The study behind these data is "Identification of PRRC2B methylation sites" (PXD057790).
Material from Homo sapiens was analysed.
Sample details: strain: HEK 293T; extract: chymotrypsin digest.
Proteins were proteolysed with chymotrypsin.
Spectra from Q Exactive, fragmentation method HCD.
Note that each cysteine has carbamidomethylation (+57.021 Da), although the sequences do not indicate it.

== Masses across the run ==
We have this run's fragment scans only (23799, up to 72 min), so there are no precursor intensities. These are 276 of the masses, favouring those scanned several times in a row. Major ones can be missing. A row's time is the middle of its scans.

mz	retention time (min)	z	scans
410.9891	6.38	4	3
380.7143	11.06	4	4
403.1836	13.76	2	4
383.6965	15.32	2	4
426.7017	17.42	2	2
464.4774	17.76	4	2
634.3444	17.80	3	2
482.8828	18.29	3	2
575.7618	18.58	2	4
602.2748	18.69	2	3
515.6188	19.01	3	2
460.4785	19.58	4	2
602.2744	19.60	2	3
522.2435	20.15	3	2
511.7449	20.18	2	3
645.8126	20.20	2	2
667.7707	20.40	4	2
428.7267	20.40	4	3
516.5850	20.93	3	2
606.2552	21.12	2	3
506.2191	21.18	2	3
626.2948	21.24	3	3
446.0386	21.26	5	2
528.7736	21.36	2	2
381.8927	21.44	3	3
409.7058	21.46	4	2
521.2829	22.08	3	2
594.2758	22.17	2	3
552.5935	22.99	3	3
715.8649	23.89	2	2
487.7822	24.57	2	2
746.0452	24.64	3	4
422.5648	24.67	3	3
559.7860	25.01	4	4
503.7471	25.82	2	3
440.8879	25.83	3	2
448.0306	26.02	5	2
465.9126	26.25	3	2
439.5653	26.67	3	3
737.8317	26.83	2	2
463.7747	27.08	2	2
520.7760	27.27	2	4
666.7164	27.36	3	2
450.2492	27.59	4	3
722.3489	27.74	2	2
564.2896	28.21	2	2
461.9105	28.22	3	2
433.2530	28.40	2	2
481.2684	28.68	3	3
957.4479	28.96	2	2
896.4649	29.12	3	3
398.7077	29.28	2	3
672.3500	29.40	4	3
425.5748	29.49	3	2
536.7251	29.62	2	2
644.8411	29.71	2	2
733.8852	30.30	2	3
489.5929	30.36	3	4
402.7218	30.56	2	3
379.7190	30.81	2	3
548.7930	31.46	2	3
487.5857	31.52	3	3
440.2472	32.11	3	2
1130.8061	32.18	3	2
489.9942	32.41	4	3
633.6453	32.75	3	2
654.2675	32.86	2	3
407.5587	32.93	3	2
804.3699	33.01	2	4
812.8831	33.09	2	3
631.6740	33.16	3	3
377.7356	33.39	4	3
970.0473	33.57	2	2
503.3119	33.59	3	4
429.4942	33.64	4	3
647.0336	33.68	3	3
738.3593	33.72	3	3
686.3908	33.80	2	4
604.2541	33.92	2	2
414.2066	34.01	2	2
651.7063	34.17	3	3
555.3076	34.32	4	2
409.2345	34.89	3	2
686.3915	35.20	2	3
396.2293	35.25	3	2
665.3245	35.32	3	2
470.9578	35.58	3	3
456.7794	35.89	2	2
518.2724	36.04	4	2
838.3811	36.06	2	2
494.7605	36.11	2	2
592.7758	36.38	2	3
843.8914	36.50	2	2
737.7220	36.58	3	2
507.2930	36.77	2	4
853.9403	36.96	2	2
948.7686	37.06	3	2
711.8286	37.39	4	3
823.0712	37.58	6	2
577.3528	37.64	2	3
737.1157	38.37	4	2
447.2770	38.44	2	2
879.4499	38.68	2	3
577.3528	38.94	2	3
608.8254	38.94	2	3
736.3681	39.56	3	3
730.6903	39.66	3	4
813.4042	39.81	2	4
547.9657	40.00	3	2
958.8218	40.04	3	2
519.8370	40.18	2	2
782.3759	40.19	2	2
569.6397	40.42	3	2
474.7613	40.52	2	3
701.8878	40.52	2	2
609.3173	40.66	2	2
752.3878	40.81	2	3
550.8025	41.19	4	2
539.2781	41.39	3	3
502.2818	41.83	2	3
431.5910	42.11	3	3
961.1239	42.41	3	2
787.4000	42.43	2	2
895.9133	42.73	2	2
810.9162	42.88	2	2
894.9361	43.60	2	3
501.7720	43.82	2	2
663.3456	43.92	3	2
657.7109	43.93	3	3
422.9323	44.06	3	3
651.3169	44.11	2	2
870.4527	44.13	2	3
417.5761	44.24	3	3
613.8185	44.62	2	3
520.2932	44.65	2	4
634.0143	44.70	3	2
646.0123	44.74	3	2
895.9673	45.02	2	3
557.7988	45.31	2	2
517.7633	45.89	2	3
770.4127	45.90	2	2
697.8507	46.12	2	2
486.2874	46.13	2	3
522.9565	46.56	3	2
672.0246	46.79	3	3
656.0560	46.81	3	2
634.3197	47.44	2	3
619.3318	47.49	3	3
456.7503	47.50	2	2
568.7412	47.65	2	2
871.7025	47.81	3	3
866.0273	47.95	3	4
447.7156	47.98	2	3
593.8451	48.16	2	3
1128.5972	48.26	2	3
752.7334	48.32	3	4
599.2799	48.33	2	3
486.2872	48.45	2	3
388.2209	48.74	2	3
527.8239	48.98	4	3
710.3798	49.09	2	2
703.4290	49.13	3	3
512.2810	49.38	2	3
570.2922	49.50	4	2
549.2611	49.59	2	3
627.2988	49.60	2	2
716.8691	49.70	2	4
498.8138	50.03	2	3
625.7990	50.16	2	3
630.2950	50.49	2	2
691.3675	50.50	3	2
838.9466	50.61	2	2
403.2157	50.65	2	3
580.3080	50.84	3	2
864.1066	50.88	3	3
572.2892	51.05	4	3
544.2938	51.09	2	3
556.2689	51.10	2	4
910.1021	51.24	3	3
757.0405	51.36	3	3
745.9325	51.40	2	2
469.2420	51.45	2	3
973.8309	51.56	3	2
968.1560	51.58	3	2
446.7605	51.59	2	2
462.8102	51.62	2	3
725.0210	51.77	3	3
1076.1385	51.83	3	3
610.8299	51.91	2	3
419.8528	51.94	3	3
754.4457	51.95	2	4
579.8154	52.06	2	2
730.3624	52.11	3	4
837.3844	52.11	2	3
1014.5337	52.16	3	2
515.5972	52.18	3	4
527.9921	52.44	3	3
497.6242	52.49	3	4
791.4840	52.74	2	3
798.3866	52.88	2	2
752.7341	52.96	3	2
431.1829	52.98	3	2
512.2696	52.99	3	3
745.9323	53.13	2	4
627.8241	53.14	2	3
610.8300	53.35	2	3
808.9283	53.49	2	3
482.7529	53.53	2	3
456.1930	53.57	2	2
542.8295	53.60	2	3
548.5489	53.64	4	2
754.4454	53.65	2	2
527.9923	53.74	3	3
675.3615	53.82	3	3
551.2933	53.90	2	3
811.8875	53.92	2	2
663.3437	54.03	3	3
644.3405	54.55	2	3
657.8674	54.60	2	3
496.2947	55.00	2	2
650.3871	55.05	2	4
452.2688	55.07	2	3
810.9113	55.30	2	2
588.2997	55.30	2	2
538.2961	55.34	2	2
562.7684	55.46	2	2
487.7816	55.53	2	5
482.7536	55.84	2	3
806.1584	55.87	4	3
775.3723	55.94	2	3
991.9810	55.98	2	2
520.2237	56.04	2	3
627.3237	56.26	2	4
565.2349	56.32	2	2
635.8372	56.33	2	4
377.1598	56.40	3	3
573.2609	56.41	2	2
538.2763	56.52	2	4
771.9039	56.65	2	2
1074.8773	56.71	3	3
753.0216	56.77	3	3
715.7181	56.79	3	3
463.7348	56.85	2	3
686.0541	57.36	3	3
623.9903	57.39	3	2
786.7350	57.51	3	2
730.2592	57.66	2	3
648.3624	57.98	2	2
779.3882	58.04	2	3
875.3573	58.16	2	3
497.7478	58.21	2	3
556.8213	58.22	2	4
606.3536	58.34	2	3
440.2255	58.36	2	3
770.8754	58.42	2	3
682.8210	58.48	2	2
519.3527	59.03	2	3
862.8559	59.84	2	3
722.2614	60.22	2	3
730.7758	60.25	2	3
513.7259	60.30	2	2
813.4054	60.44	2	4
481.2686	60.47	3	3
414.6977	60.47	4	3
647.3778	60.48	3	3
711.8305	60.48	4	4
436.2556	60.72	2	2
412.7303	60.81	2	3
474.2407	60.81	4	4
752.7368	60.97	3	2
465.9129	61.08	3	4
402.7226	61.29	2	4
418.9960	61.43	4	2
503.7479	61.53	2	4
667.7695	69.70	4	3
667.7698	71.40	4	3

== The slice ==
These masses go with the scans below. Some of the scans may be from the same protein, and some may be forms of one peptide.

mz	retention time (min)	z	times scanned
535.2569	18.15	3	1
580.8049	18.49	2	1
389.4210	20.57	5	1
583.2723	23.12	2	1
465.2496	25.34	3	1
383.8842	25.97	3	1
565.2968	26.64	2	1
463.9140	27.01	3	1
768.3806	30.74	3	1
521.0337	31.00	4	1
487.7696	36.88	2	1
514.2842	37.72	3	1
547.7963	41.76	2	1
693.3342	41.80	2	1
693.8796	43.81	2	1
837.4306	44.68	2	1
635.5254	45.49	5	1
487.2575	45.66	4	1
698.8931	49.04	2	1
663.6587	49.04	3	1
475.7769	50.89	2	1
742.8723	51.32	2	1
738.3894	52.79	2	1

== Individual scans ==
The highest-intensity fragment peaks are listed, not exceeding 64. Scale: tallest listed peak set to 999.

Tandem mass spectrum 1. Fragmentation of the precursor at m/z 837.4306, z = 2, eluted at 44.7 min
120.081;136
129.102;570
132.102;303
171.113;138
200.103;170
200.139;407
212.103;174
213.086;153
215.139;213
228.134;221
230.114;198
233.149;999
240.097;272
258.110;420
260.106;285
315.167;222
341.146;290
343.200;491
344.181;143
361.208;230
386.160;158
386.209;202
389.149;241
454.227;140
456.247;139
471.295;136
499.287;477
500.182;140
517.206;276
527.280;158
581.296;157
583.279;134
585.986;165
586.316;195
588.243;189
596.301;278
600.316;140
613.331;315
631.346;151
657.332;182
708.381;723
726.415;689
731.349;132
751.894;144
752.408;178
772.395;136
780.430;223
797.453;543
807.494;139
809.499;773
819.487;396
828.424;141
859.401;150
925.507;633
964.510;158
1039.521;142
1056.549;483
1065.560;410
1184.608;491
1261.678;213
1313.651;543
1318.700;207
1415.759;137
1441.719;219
Rank 1: AKDALNLAQMQEQTL
Probability: 99%
Interpreted peaks: 132.102 (y1) | 200.103 (AQ internal) | 200.139 (b2) | 212.103 (QT-H2O internal) | 215.139 (y2-H2O) | 228.134 (LN internal) | 230.114 (QT internal) | 233.149 (y2) | 240.097 (QE-H2O internal) | 258.110 (QE internal) | 260.106 (QM internal) | 315.167 (b3) | 343.200 (y3-H2O) | 344.181 (y3-NH3) | 361.208 (y3) | 389.149 (MQE internal) | 471.295 (a5) | 499.287 (b5) | 517.206 (QMQE internal) | 596.301 (b6-NH3) | 613.331 (b6) | 657.332 (b12^2) | 726.415 (b7) | 780.430 (b8-NH3) | 797.453 (b8) | 828.424 (precursor-H2O^2) | 859.401 (y7-H2O) | 925.507 (b9) | 1039.521 (b10-NH3) | 1056.549 (b10) | 1184.608 (b11) | 1313.651 (b12) | 1441.719 (b13)

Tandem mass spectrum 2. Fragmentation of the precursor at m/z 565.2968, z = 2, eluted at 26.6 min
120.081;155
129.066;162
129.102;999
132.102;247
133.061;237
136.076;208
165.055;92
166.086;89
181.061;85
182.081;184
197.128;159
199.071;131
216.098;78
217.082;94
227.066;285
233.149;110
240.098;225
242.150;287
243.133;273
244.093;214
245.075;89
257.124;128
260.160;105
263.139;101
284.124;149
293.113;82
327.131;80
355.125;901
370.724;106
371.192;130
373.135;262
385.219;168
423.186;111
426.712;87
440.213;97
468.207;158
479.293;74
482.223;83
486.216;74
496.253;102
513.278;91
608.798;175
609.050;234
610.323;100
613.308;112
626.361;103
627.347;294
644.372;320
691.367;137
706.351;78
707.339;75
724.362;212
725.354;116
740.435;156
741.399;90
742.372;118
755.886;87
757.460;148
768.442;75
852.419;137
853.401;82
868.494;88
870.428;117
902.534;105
Rank 1: EDQLKQQQL
Probability: 95%
Interpreted peaks: 132.102 (y1) | 216.098 (DQ-CO internal) | 217.082 (a2) | 227.066 (b2-H2O) | 242.150 (y2-H2O) | 243.133 (y2-NH3) | 244.093 (DQ internal) | 245.075 (b2) | 257.124 (QQ internal) | 260.160 (y2) | 355.125 (b3-H2O) | 371.192 (y3-NH3) | 373.135 (b3) | 385.219 (KQQ internal) | 426.712 (b7-H2O^2) | 468.207 (b4-H2O) | 486.216 (b4) | 513.278 (KQQQ internal) | 627.347 (y5-NH3) | 644.372 (y5) | 724.362 (b6-H2O) | 740.435 (y6-NH3) | 742.372 (b6) | 757.460 (y6) | 852.419 (b7-H2O) | 853.401 (b7-NH3) | 868.494 (y7-NH3) | 870.428 (b7)

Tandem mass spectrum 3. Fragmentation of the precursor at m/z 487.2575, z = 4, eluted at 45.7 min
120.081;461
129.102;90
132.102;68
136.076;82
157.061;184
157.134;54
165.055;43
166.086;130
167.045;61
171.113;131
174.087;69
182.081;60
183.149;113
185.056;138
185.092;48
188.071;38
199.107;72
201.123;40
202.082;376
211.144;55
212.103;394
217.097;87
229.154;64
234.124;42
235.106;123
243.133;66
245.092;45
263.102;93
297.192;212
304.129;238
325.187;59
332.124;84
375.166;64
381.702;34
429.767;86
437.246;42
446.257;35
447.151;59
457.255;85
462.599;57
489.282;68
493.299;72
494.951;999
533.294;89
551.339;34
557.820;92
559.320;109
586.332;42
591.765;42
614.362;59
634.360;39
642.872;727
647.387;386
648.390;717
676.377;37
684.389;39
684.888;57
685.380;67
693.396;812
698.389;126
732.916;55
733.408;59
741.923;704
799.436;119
Rank 1: SNFDPTGLERAAKAAREL
Probability: 99%
Interpreted peaks: 120.081 (imm. F) | 132.102 (y1) | 171.113 (GL internal) | 174.087 (a2) | 185.056 (b2-NH3) | 199.107 (PT internal) | 202.082 (b2) | 235.106 (FD-CO internal) | 243.133 (y2-H2O) | 263.102 (FD internal) | 332.124 (b3-NH3) | 447.151 (b4-NH3) | 462.599 (y13^3) | 493.299 (y9^2) | 494.951 (y14^3) | 533.294 (y15^3) | 557.820 (y10^2) | 559.320 (y5) | 614.362 (y11^2) | 634.360 (y12-NH3^2) | 642.872 (y12^2) | 684.389 (y13-H2O^2) | 684.888 (y13-NH3^2) | 693.396 (y13^2) | 732.916 (y14-H2O^2) | 733.408 (y14-NH3^2) | 741.923 (y14^2) | 799.436 (y15^2)

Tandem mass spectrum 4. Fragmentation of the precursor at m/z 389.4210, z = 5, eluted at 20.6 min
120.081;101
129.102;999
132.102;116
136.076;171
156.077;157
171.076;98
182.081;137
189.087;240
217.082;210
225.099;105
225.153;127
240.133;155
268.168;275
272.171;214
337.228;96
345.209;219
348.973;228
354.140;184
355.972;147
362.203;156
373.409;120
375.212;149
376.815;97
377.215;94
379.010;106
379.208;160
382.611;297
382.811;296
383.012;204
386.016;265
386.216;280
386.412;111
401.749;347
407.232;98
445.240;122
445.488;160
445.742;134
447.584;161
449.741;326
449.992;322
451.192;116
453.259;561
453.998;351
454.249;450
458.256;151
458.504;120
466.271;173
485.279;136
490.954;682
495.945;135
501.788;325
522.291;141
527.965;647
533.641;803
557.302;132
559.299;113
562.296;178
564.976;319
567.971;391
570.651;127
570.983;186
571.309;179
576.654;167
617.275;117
Rank 1: KSEQIRAQAEERRKTL
Probability: 99%
Interpreted peaks: 132.102 (y1) | 225.153 (y5^3) | 268.168 (y6^3) | 337.228 (y5^2) | 386.016 (precursor-NH3^5) | 386.216 (precursor-NH3^5 isotope) | 401.749 (y6^2) | 407.232 (b7^2) | 453.259 (y11^3) | 466.271 (y7^2) | 490.954 (y12^3) | 501.788 (y8^2) | 533.641 (y13^3) | 557.302 (y9-NH3^2) | 562.296 (b10-H2O^2) | 570.983 (b14^3) | 576.654 (y14^3)

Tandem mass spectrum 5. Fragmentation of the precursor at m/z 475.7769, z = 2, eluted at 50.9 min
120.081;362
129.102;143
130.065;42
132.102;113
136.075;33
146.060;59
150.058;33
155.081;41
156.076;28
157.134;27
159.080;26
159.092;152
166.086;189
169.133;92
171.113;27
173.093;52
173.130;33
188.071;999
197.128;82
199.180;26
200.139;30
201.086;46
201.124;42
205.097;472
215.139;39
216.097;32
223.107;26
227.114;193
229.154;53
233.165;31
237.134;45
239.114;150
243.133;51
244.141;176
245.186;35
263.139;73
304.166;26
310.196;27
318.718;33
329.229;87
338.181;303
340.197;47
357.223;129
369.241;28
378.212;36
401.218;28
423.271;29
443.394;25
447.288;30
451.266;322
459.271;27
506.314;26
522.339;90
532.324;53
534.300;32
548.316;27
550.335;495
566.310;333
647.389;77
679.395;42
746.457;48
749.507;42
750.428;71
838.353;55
Rank 1: THVLVPVW
Probability: 99%
Interpreted peaks: 159.092 (imm. W) | 205.097 (y1) | 239.114 (b2) | 304.166 (y2) | 338.181 (b3) | 401.218 (y3) | 423.271 (a4) | 451.266 (b4) | 522.339 (a5) | 532.324 (b5-H2O) | 550.335 (b5) | 647.389 (b6) | 746.457 (b7)

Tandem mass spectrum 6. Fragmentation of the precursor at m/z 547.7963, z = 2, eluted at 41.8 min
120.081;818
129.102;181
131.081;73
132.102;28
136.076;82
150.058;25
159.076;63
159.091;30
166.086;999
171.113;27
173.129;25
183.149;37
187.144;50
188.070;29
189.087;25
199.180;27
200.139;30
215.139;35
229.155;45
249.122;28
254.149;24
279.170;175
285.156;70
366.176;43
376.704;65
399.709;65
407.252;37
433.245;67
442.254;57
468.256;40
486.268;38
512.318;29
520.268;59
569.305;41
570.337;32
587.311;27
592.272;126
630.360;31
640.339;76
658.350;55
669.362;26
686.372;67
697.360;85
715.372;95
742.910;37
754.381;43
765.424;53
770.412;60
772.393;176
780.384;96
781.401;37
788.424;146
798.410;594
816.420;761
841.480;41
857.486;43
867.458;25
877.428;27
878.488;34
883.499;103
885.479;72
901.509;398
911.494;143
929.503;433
Rank 1: ESIRTAGTLF
Probability: 99%
Interpreted peaks: 120.081 (imm. F) | 131.081 (GT-CO internal) | 159.076 (GT internal) | 166.086 (y1) | 187.144 (TL-CO internal) | 189.087 (a2) | 215.139 (TL internal) | 279.170 (y2) | 285.156 (b5-H2O^2) | 399.709 (b8-H2O^2) | 468.256 (b4-H2O) | 486.268 (b4) | 569.305 (b5-H2O) | 587.311 (b5) | 630.360 (a6) | 640.339 (b6-H2O) | 658.350 (b6) | 697.360 (b7-H2O) | 715.372 (b7) | 765.424 (y7) | 788.424 (a8) | 798.410 (b8-H2O) | 816.420 (b8) | 901.509 (a9) | 911.494 (b9-H2O) | 929.503 (b9)

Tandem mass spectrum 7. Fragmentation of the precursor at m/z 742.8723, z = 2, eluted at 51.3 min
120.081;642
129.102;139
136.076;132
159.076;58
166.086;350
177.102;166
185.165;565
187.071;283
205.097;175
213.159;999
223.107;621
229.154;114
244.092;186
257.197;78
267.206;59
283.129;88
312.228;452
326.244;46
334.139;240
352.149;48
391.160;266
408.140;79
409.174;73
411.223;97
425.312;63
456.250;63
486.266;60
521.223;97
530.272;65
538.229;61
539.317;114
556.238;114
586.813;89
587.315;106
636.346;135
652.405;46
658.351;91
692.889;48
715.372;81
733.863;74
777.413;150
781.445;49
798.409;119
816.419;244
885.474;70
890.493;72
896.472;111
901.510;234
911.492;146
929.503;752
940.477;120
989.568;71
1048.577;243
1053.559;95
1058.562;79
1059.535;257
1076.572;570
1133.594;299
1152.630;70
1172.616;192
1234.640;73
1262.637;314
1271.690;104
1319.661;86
Compared with scan 6, this peptide measures about 390.15 Da heavier. Shared peaks include scan 6's b4, b5, b6, b7, b8, b9 and y1.
Rank 1: ESIRTAGTLFGEGF
Probability: 99%
Interpreted peaks: 120.081 (imm. F) | 159.076 (GT internal) | 166.086 (y1) | 187.071 (GE internal) | 205.097 (y2-H2O) | 223.107 (y2) | 244.092 (GEG internal) | 334.139 (y3-H2O) | 352.149 (y3) | 391.160 (y4-H2O) | 409.174 (y4) | 456.250 (b9-H2O^2) | 486.266 (b4) | 530.272 (b10-NH3^2) | 538.229 (y5-H2O) | 556.238 (y5) | 587.315 (b5) | 658.351 (b6) | 715.372 (b7) | 733.863 (precursor-H2O^2) | 798.409 (b8-H2O) | 816.419 (b8) | 901.510 (a9) | 911.492 (b9-H2O) | 929.503 (b9) | 1048.577 (a10) | 1058.562 (b10-H2O) | 1076.572 (b10) | 1133.594 (b11) | 1234.640 (a12) | 1262.637 (b12) | 1319.661 (b13)

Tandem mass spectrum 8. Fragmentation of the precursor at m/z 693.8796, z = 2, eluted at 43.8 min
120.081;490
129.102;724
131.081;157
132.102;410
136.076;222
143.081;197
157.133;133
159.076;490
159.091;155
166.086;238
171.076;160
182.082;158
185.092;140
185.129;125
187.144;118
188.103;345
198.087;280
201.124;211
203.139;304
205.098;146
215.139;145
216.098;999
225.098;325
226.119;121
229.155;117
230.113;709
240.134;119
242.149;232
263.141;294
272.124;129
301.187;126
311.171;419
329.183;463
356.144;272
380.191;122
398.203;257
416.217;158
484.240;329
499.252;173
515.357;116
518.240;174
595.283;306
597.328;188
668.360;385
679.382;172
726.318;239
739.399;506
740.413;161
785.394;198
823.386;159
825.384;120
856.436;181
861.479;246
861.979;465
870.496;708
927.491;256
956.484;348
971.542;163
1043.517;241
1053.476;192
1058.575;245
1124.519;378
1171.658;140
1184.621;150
Rank 1: NTLSTPEEKLAAL
Probability: 99%
Interpreted peaks: 132.102 (y1) | 185.129 (y2-H2O) | 188.103 (a2) | 198.087 (b2-H2O) | 203.139 (y2) | 216.098 (b2) | 301.187 (a3) | 311.171 (b3-H2O) | 329.183 (b3) | 356.144 (PEE internal) | 398.203 (b4-H2O) | 416.217 (b4) | 484.240 (PEEK internal) | 499.252 (b5-H2O) | 515.357 (y5) | 597.328 (PEEKL internal) | 668.360 (PEEKLA internal) | 870.496 (y8) | 971.542 (y9) | 1058.575 (y10) | 1171.658 (y11) | 1184.621 (b11)

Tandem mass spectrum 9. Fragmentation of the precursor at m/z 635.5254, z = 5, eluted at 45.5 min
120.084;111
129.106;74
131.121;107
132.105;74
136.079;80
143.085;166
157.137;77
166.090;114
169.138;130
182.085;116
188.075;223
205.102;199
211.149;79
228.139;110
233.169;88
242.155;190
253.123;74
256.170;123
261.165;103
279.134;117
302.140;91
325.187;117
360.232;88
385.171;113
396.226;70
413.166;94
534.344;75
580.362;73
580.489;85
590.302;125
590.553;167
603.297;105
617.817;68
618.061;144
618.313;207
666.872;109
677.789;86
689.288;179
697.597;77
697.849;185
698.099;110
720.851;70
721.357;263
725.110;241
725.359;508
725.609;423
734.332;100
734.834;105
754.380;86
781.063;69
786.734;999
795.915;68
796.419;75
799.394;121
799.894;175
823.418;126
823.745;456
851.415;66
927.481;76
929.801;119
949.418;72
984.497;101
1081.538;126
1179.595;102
Rank 1: AALQSDVQPVGHDYVEEVRNDEGKVIRF selected as M+3
Probability: 90%
Interpreted peaks: 256.170 (b3) | 325.187 (VQP internal) | 360.232 (y6^2) | 534.344 (y4) | 666.872 (y11^2) | 721.357 (y18^3) | 754.380 (y19^3) | 786.734 (y20^3) | 795.915 (y13^2) | 796.419 (y13^2 isotope) | 929.801 (y24^3) | 984.497 (y16^2) | 1081.538 (y18^2) | 1179.595 (y20^2)

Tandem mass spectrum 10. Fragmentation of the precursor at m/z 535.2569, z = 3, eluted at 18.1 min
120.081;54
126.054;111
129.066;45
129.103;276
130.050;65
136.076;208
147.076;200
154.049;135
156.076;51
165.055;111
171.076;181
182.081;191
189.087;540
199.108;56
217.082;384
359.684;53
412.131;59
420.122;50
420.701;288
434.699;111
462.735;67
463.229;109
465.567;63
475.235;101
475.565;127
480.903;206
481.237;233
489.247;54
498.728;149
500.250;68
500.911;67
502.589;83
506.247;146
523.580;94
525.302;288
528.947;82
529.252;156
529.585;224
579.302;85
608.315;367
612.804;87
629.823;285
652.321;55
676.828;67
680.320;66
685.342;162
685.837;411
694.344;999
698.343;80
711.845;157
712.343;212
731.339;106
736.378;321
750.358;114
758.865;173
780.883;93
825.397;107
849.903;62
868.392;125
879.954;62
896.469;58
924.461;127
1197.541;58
Rank 1: SEETRQHQARAQY
Probability: 99%
Interpreted peaks: 136.076 (imm. Y) | 182.081 (y1) | 189.087 (a2) | 217.082 (b2) | 434.699 (b7^2) | 463.229 (y11^3) | 498.728 (b8^2) | 506.247 (y12^3) | 529.252 (precursor-H2O^3) | 529.585 (precursor-NH3^3) | 579.302 (y9^2) | 608.315 (y5) | 629.823 (y10^2) | 685.342 (y11-H2O^2) | 685.837 (y11-NH3^2) | 694.344 (y11^2) | 711.845 (b12^2) | 712.343 (b12^2 isotope) | 731.339 (b6) | 736.378 (y6) | 750.358 (y12-NH3^2) | 758.865 (y12^2) | 868.392 (b7)

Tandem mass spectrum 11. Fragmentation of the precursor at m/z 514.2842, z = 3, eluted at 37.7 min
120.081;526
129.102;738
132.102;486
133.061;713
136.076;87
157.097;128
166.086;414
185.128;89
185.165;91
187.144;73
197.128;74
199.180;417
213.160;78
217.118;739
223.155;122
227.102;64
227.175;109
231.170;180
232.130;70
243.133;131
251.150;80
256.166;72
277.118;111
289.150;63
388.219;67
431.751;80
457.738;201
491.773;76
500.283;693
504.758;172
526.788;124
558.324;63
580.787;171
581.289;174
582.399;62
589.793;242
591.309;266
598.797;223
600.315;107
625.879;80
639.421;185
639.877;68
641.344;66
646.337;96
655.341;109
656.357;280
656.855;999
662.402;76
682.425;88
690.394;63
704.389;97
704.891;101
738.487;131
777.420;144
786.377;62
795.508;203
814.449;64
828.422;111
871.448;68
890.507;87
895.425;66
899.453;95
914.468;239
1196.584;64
Rank 1: KHEKEDGAISTIVL selected as M+1
Probability: 90%
Interpreted peaks: 132.102 (y1) | 213.160 (y2-H2O) | 231.170 (y2) | 504.758 (b9^2) | 589.793 (b11-H2O^2) | 598.797 (b11^2) | 646.337 (b12-H2O^2) | 655.341 (b12^2) | 895.425 (b8) | 1196.584 (b11)

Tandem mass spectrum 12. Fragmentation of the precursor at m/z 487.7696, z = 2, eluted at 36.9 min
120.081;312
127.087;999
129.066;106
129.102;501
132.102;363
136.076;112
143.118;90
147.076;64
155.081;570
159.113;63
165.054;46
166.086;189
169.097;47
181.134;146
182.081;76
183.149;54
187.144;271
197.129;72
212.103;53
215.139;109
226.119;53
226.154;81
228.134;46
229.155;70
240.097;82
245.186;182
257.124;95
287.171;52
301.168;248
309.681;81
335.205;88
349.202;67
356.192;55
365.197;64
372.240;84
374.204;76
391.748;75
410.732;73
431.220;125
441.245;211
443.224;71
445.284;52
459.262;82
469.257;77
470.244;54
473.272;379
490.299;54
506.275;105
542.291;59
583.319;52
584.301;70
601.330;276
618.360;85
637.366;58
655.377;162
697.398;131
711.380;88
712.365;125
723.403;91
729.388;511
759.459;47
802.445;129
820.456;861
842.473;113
Rank 1: GPPGTGKTLF
Probability: 90%
Interpreted peaks: 120.081 (imm. F) | 127.087 (a2) | 155.081 (b2) | 166.086 (y1) | 287.171 (TGK internal) | 410.732 (y8^2) | 441.245 (PGTGK internal) | 459.262 (y9^2) | 490.299 (y4-H2O) | 542.291 (PGTGKT internal) | 723.403 (y7) | 802.445 (y8-H2O) | 820.456 (y8)

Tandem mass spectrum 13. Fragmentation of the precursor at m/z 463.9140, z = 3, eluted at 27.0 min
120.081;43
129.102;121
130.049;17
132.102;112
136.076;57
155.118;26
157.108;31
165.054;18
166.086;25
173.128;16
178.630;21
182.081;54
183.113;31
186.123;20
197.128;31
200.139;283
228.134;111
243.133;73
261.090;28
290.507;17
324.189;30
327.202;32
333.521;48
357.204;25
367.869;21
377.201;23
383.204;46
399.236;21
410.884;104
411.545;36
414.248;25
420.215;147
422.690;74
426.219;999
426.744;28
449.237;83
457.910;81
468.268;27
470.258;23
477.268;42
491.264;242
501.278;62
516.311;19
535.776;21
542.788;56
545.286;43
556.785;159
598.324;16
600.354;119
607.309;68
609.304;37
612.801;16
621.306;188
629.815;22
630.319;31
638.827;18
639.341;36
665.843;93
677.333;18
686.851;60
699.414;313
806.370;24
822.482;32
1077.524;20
Rank 1: RRATVEREMEL
Probability: 75%
Interpreted peaks: 132.102 (y1) | 157.108 (b2^2) | 243.133 (y2-H2O) | 357.204 (b6^2) | 426.744 (b7-NH3^2) | 457.910 (precursor-H2O^3) | 468.268 (b4-NH3) | 491.264 (b8-NH3^2) | 556.785 (b9-NH3^2) | 621.306 (b10-NH3^2) | 629.815 (b10^2) | 630.319 (b10^2 isotope) | 677.333 (y5) | 806.370 (y6) | 1077.524 (y9)

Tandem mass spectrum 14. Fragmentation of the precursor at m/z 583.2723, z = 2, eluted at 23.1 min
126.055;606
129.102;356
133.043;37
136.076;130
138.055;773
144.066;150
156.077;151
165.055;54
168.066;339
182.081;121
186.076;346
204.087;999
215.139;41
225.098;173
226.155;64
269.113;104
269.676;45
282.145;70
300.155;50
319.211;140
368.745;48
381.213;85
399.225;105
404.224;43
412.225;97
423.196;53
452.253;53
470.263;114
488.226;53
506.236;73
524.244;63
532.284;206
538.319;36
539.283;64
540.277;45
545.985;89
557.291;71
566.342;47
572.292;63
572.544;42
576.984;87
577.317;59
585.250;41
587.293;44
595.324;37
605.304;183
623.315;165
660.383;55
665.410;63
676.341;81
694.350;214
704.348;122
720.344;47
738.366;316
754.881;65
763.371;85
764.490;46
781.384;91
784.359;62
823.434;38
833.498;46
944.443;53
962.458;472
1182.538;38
Rank 1: SHPTTVASY, carrying O-linked sugar of composition HexNAc1 (+203.079 Da) at an undetermined site
Probability: 90%
Interpreted peaks: 136.076 (imm. Y) | 138.055 (ox HexNAc fragment) | 144.066 (ox HexNAc fragment) | 168.066 (ox HexNAc-2H2O) | 182.081 (y1) | 186.076 (ox HexNAc-H2O) | 204.087 (ox HexNAc) | 225.098 (b2) | 269.113 (y2) | 282.145 (PTT-H2O internal) | 300.155 (PTT internal) | 399.225 (PTTV internal) | 423.196 (b4) | 470.263 (PTTVA internal) | 506.236 (b5-H2O) | 524.244 (b5) | 557.291 (PTTVAS internal) | 595.324 (a6) | 605.304 (b6-H2O) | 623.315 (b6) | 676.341 (b7-H2O) | 694.350 (b7) | 738.366 (y7) | 763.371 (b8-H2O) | 781.384 (b8) | 962.458 (Y0)

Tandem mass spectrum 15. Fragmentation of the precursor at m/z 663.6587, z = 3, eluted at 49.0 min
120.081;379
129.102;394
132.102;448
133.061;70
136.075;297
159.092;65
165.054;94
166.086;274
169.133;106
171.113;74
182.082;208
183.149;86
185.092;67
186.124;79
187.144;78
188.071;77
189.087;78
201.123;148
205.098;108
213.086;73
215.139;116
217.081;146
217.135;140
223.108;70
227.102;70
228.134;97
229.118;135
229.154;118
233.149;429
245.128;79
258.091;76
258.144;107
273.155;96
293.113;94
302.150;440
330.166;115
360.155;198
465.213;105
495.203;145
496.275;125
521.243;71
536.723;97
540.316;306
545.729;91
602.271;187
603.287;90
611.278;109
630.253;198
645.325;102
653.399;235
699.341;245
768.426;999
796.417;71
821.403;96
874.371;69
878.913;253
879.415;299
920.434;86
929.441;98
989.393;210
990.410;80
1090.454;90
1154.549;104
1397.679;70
Rank 1: KGSPGLLDPCEKDPFDTL
Probability: 99%
Interpreted peaks: 120.081 (imm. F) | 132.102 (y1) | 171.113 (GL internal) | 185.092 (SP internal) | 186.124 (b2) | 189.087 (DT-CO internal) | 201.123 (LD-CO internal) | 213.086 (DP internal) | 215.139 (y2-H2O) | 217.081 (DT internal) | 217.135 (PF-CO internal) | 229.118 (LD internal) | 233.149 (y2) | 245.128 (PF internal) | 258.091 (PC internal) | 258.144 (EK internal) | 273.155 (b3) | 330.166 (y3-H2O) | 360.155 (DPF internal) | 496.275 (PGLLD internal) | 540.316 (b6) | 602.271 (y10-H2O^2) | 611.278 (y10^2) | 630.253 (PCEKD internal) | 653.399 (b7) | 699.341 (b13^2) | 768.426 (b8) | 821.403 (b15^2) | 878.913 (b16^2) | 879.415 (b16^2 isotope) | 920.434 (b17-H2O^2) | 929.441 (b17^2) | 1154.549 (b11) | 1397.679 (b13)

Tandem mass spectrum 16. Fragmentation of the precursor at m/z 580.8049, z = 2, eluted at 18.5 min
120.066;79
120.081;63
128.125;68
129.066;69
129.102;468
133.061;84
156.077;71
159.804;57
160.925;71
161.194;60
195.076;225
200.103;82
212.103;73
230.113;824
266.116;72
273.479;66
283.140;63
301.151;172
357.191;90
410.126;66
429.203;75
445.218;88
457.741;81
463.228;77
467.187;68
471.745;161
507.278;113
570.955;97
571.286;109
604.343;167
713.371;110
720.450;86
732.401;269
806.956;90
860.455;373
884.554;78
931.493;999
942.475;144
Rank 1: TQAQQTRQVT
Probability: 99%
Interpreted peaks: 120.066 (y1) | 200.103 (QA internal) | 212.103 (b2-H2O) | 230.113 (b2) | 283.140 (b3-H2O) | 301.151 (b3) | 429.203 (b4) | 457.741 (y8-NH3^2) | 463.228 (b8-NH3^2) | 471.745 (b8^2) | 604.343 (y5) | 732.401 (y6) | 860.455 (y7) | 931.493 (y8) | 942.475 (b8)

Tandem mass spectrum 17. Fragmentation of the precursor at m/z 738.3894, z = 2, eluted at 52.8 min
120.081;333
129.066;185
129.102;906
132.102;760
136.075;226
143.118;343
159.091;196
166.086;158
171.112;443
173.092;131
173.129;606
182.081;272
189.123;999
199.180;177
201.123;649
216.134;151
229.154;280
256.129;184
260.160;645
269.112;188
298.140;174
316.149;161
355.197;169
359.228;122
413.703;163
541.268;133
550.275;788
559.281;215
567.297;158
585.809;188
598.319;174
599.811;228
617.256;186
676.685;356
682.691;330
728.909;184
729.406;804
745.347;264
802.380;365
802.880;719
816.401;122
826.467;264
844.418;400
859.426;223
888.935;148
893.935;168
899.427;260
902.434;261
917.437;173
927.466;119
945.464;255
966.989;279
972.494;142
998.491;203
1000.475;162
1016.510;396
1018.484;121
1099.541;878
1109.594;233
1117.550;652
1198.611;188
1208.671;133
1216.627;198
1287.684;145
Rank 1: VTDWDKVTATVAGL
Probability: 99%
Interpreted peaks: 129.066 (AG internal) | 132.102 (y1) | 159.091 (imm. W) | 171.112 (y2-H2O) | 173.092 (TA internal) | 173.129 (a2) | 189.123 (y2) | 201.123 (b2) | 260.160 (y3) | 298.140 (b3-H2O) | 316.149 (b3) | 359.228 (y4) | 413.703 (b7-H2O^2) | 550.275 (b10-H2O^2) | 559.281 (b10^2) | 599.811 (b11-H2O^2) | 617.256 (b5) | 745.347 (b6) | 844.418 (b7) | 945.464 (b8) | 998.491 (b9-H2O) | 1016.510 (b9) | 1099.541 (b10-H2O) | 1117.550 (b10) | 1198.611 (b11-H2O) | 1216.627 (b11)

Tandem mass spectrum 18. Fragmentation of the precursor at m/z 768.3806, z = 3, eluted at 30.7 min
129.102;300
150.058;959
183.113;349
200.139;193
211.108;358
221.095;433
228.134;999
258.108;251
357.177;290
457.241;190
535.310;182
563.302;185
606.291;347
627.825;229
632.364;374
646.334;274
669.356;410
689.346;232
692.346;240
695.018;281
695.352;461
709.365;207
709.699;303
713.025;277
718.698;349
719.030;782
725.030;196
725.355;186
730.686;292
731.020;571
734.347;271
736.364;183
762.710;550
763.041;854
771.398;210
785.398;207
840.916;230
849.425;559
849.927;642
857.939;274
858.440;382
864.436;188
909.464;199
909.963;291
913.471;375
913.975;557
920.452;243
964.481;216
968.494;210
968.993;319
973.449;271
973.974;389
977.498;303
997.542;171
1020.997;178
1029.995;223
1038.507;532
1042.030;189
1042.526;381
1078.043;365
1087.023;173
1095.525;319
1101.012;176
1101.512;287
Rank 1: LNEENLRKQEESVQKQEAM
Probability: 99%
Interpreted peaks: 150.058 (y1) | 200.139 (a2) | 211.108 (b2-NH3) | 221.095 (y2) | 228.134 (b2) | 258.108 (QE internal) | 357.177 (b3) | 457.241 (KQEA internal) | 563.302 (b9^2) | 606.291 (y5) | 627.825 (b10^2) | 692.346 (b11^2) | 730.686 (y18^3) | 731.020 (y18^3 isotope) | 734.347 (y6) | 762.710 (precursor-NH3^3) | 763.041 (precursor-NH3^3 isotope) | 785.398 (b13^2) | 840.916 (b14-NH3^2) | 849.425 (b14^2) | 849.927 (b14^2 isotope) | 909.464 (y15^2) | 909.963 (y15^2 isotope) | 913.471 (b15^2) | 913.975 (b15^2 isotope) | 920.452 (y8) | 968.494 (b16-H2O^2) | 968.993 (b16-NH3^2) | 977.498 (b16^2) | 997.542 (b8) | 1029.995 (y17-NH3^2) | 1038.507 (y17^2) | 1042.030 (b17^2) | 1042.526 (b17^2 isotope) | 1095.525 (y18^2)

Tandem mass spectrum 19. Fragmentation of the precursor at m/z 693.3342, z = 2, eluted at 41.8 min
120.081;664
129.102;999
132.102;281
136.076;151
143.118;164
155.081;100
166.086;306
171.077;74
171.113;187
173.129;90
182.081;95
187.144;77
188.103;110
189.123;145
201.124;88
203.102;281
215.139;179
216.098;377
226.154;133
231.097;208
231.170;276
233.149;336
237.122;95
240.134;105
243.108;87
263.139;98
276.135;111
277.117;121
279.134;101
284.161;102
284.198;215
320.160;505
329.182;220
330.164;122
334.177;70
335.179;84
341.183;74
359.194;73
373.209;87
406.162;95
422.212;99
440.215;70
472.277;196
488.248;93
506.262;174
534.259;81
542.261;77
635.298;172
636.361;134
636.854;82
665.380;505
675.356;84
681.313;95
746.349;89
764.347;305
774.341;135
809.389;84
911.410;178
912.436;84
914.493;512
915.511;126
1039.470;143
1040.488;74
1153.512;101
Rank 1: TEKFEEFQNTL
Probability: 99%
Interpreted peaks: 120.081 (imm. F) | 132.102 (y1) | 203.102 (a2) | 215.139 (y2-H2O) | 231.097 (b2) | 233.149 (y2) | 329.182 (y3-H2O) | 330.164 (y3-NH3) | 341.183 (b3-H2O) | 359.194 (b3) | 406.162 (FEE internal) | 488.248 (b4-H2O) | 506.262 (b4) | 635.298 (b5) | 764.347 (b6) | 911.410 (b7) | 1039.470 (b8) | 1153.512 (b9)

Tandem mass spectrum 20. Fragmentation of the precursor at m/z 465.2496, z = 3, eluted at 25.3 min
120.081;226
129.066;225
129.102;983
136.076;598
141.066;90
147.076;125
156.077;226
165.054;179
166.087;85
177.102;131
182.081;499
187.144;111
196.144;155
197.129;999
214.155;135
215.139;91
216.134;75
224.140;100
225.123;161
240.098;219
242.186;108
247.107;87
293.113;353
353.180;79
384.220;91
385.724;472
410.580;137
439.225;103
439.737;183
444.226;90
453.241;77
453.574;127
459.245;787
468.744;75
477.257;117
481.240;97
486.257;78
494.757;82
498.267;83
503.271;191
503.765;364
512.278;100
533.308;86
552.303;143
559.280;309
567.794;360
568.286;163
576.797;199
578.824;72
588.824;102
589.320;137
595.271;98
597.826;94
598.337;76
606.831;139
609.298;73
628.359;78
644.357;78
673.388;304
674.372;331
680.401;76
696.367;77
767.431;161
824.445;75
Rank 1: QLEQQSKLKEY
Probability: 99%
Interpreted peaks: 136.076 (imm. Y) | 182.081 (y1) | 214.155 (a2) | 216.134 (SK internal) | 224.140 (b2-H2O) | 225.123 (b2-NH3) | 242.186 (KL internal) | 293.113 (y2-H2O) | 353.180 (b3-H2O) | 384.220 (y6^2) | 439.225 (y3) | 439.737 (y7-NH3^2) | 459.245 (precursor-H2O^3) | 481.240 (b4-H2O) | 503.271 (y8-H2O^2) | 503.765 (y8-NH3^2) | 512.278 (y8^2) | 533.308 (b9-H2O^2) | 552.303 (y4) | 567.794 (y9-H2O^2) | 568.286 (y9-NH3^2) | 576.797 (y9^2) | 597.826 (b10-H2O^2) | 606.831 (b10^2) | 609.298 (b5-H2O) | 680.401 (y5) | 767.431 (y6)

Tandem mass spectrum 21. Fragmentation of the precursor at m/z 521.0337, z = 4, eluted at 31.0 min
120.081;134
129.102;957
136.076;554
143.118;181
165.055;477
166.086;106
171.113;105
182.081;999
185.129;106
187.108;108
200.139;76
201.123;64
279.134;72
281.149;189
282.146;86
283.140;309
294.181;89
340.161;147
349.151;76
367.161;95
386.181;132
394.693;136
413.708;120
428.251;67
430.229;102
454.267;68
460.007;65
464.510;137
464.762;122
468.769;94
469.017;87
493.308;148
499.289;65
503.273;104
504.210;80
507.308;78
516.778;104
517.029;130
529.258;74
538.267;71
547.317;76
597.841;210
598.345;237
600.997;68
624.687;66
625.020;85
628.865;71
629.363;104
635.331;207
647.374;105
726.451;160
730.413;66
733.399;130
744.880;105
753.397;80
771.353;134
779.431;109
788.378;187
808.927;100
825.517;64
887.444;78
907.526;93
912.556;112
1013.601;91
Rank 1: KKETEGDVTSVKDAKIAVY
Probability: 99%
Interpreted peaks: 129.102 (b2^2) | 136.076 (imm. Y) | 143.118 (AV-CO internal) | 171.113 (AV internal) | 182.081 (y1) | 185.129 (IA internal) | 187.108 (SV internal) | 200.139 (AK internal) | 201.123 (VT internal) | 281.149 (y2) | 386.181 (b7-NH3^2) | 394.693 (b7^2) | 428.251 (DAKI internal) | 430.229 (SVKD internal) | 454.267 (y8^2) | 516.778 (precursor-NH3^4) | 517.029 (precursor-NH3^4 isotope) | 529.258 (b10-H2O^2) | 538.267 (b10^2) | 547.317 (y10^2) | 597.841 (y11^2) | 598.345 (y11^2 isotope) | 600.997 (b17^3) | 647.374 (y12^2) | 733.399 (y14^2) | 744.880 (b14^2) | 771.353 (b7-NH3) | 779.431 (y7) | 788.378 (b7) | 808.927 (b15^2) | 887.444 (b8) | 907.526 (y8)

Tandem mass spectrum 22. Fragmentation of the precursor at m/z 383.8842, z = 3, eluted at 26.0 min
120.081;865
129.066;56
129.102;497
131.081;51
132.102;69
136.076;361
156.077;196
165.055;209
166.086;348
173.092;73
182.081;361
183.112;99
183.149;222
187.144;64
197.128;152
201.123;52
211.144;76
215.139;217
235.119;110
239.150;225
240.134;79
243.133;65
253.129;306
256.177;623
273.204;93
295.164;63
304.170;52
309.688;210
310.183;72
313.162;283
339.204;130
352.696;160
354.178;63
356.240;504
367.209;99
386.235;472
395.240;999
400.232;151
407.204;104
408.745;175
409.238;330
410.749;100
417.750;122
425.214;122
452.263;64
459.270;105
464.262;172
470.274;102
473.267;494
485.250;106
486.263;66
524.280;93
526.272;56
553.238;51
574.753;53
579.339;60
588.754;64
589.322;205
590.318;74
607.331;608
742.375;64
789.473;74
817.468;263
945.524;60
Rank 1: EALRHPIQVS
Probability: 99%
Interpreted peaks: 173.092 (a2) | 295.164 (b5-H2O^2) | 304.170 (b5^2) | 339.204 (PIQ internal) | 352.696 (b6^2) | 400.232 (b7-H2O^2) | 409.238 (b7^2) | 452.263 (b4-H2O) | 464.262 (b8-H2O^2) | 470.274 (b4) | 473.267 (b8^2) | 579.339 (a5) | 589.322 (b5-H2O) | 607.331 (b5) | 789.473 (a7) | 817.468 (b7) | 945.524 (b8)

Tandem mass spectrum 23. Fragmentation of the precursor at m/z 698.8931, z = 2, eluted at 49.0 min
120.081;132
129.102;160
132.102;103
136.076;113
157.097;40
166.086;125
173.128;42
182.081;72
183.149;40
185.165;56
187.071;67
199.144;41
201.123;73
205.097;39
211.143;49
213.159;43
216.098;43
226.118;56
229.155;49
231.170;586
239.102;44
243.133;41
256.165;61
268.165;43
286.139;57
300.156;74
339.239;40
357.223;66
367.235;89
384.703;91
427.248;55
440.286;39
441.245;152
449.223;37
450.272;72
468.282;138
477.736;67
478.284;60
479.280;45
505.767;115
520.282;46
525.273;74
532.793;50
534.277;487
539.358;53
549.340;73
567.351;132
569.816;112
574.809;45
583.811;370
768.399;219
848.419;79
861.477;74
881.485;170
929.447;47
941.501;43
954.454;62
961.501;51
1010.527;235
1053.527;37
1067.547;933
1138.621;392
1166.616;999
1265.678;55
Rank 1: LSRPQDALEGVVL
Probability: 99%
Interpreted peaks: 129.102 (GV-CO internal) | 132.102 (y1) | 157.097 (GV internal) | 173.128 (a2) | 187.071 (DA internal) | 199.144 (VV internal) | 201.123 (b2) | 213.159 (y2-H2O) | 226.118 (PQ internal) | 231.170 (y2) | 243.133 (LE internal) | 256.165 (GVV internal) | 286.139 (EGV internal) | 300.156 (DAL internal) | 357.223 (b3) | 384.703 (b7^2) | 441.245 (b8^2) | 505.767 (b9^2) | 525.273 (b10-H2O^2) | 534.277 (b10^2) | 574.809 (b11-H2O^2) | 583.811 (b11^2) | 768.399 (b7) | 881.485 (b8) | 1010.527 (b9) | 1067.547 (b10) | 1138.621 (a11) | 1166.616 (b11) | 1265.678 (b12)

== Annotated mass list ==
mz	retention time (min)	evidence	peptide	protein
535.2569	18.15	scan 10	SEETRQHQARAQY	ATAD3A (or a close relative)
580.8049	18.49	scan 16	TQAQQTRQVT	ZFR
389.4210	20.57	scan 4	KSEQIRAQAEERRKTL	ATAD3A (or a close relative)
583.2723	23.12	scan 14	SHPTTVASY with O-linked sugar of composition HexNAc1 (+203.079 Da) (unlocalised)	ZFR
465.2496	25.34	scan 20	QLEQQSKLKEY	ATAD3A (or a close relative)
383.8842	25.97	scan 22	EALRHPIQVS	ATAD3A (or a close relative)
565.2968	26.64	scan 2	EDQLKQQQL	ATAD3A (or a close relative)
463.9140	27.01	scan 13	RRATVEREMEL (uncertain)	ATAD3A (or a close relative), if the peptide is right
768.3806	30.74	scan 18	LNEENLRKQEESVQKQEAM	ATAD3A (or a close relative)
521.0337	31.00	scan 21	KKETEGDVTSVKDAKIAVY	CCT8
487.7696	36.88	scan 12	GPPGTGKTLF	ATAD3A (or a close relative)
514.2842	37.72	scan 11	KHEKEDGAISTIVL selected as M+1	CCT8
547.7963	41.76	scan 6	ESIRTAGTLF	ATAD3A (or a close relative)
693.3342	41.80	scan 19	TEKFEEFQNTL	TXLNA
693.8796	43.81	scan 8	NTLSTPEEKLAAL	TXLNA (or a close relative)
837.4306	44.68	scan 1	AKDALNLAQMQEQTL	ATAD3A
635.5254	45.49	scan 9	AALQSDVQPVGHDYVEEVRNDEGKVIRF selected as M+3	ZFR
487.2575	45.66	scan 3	SNFDPTGLERAAKAAREL	ATAD3A (or a close relative)
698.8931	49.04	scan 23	LSRPQDALEGVVL	ATAD3A
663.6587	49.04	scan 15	KGSPGLLDPCEKDPFDTL	ZFR
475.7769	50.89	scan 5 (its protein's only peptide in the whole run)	THVLVPVW	NDUFB6 (rests on one peptide)
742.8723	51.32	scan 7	ESIRTAGTLFGEGF	ATAD3A (or a close relative)
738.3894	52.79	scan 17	VTDWDKVTATVAGL	ATAD3A

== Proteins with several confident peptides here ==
- Scans 1, 2, 3, 4, 6, 7, 10, 12, 17, 18, 20, 22 and 23: 13 peptides of ATPase family AAA domain-containing protein 3A (ATAD3A, Q9NVI7). These scans cover residues 48-65, 71-96, 104-132, 142-169, 224-237, 241-254, 295-304, 308-320 and 352-361 of its 586 residues. 10 of the peptides could also come from a close relative. Scan 13 may belong here too.
- Scans 8 and 19: 2 peptides of Alpha-taxilin (TXLNA, P40222). These scans cover residues 180-192 and 391-401 of its 546 residues. 1 of the peptides could also come from a close relative.
- Scans 9, 14, 15 and 16: 4 peptides of Zinc finger RNA-binding protein (ZFR, Q96KR1). These scans cover residues 56-64, 202-211, 555-582 and 982-999 of its 1074 residues.
- Scans 11 and 21: 2 peptides of T-complex protein 1 subunit theta (CCT8, P50990). These scans cover residues 224-242 and 364-377 of its 548 residues.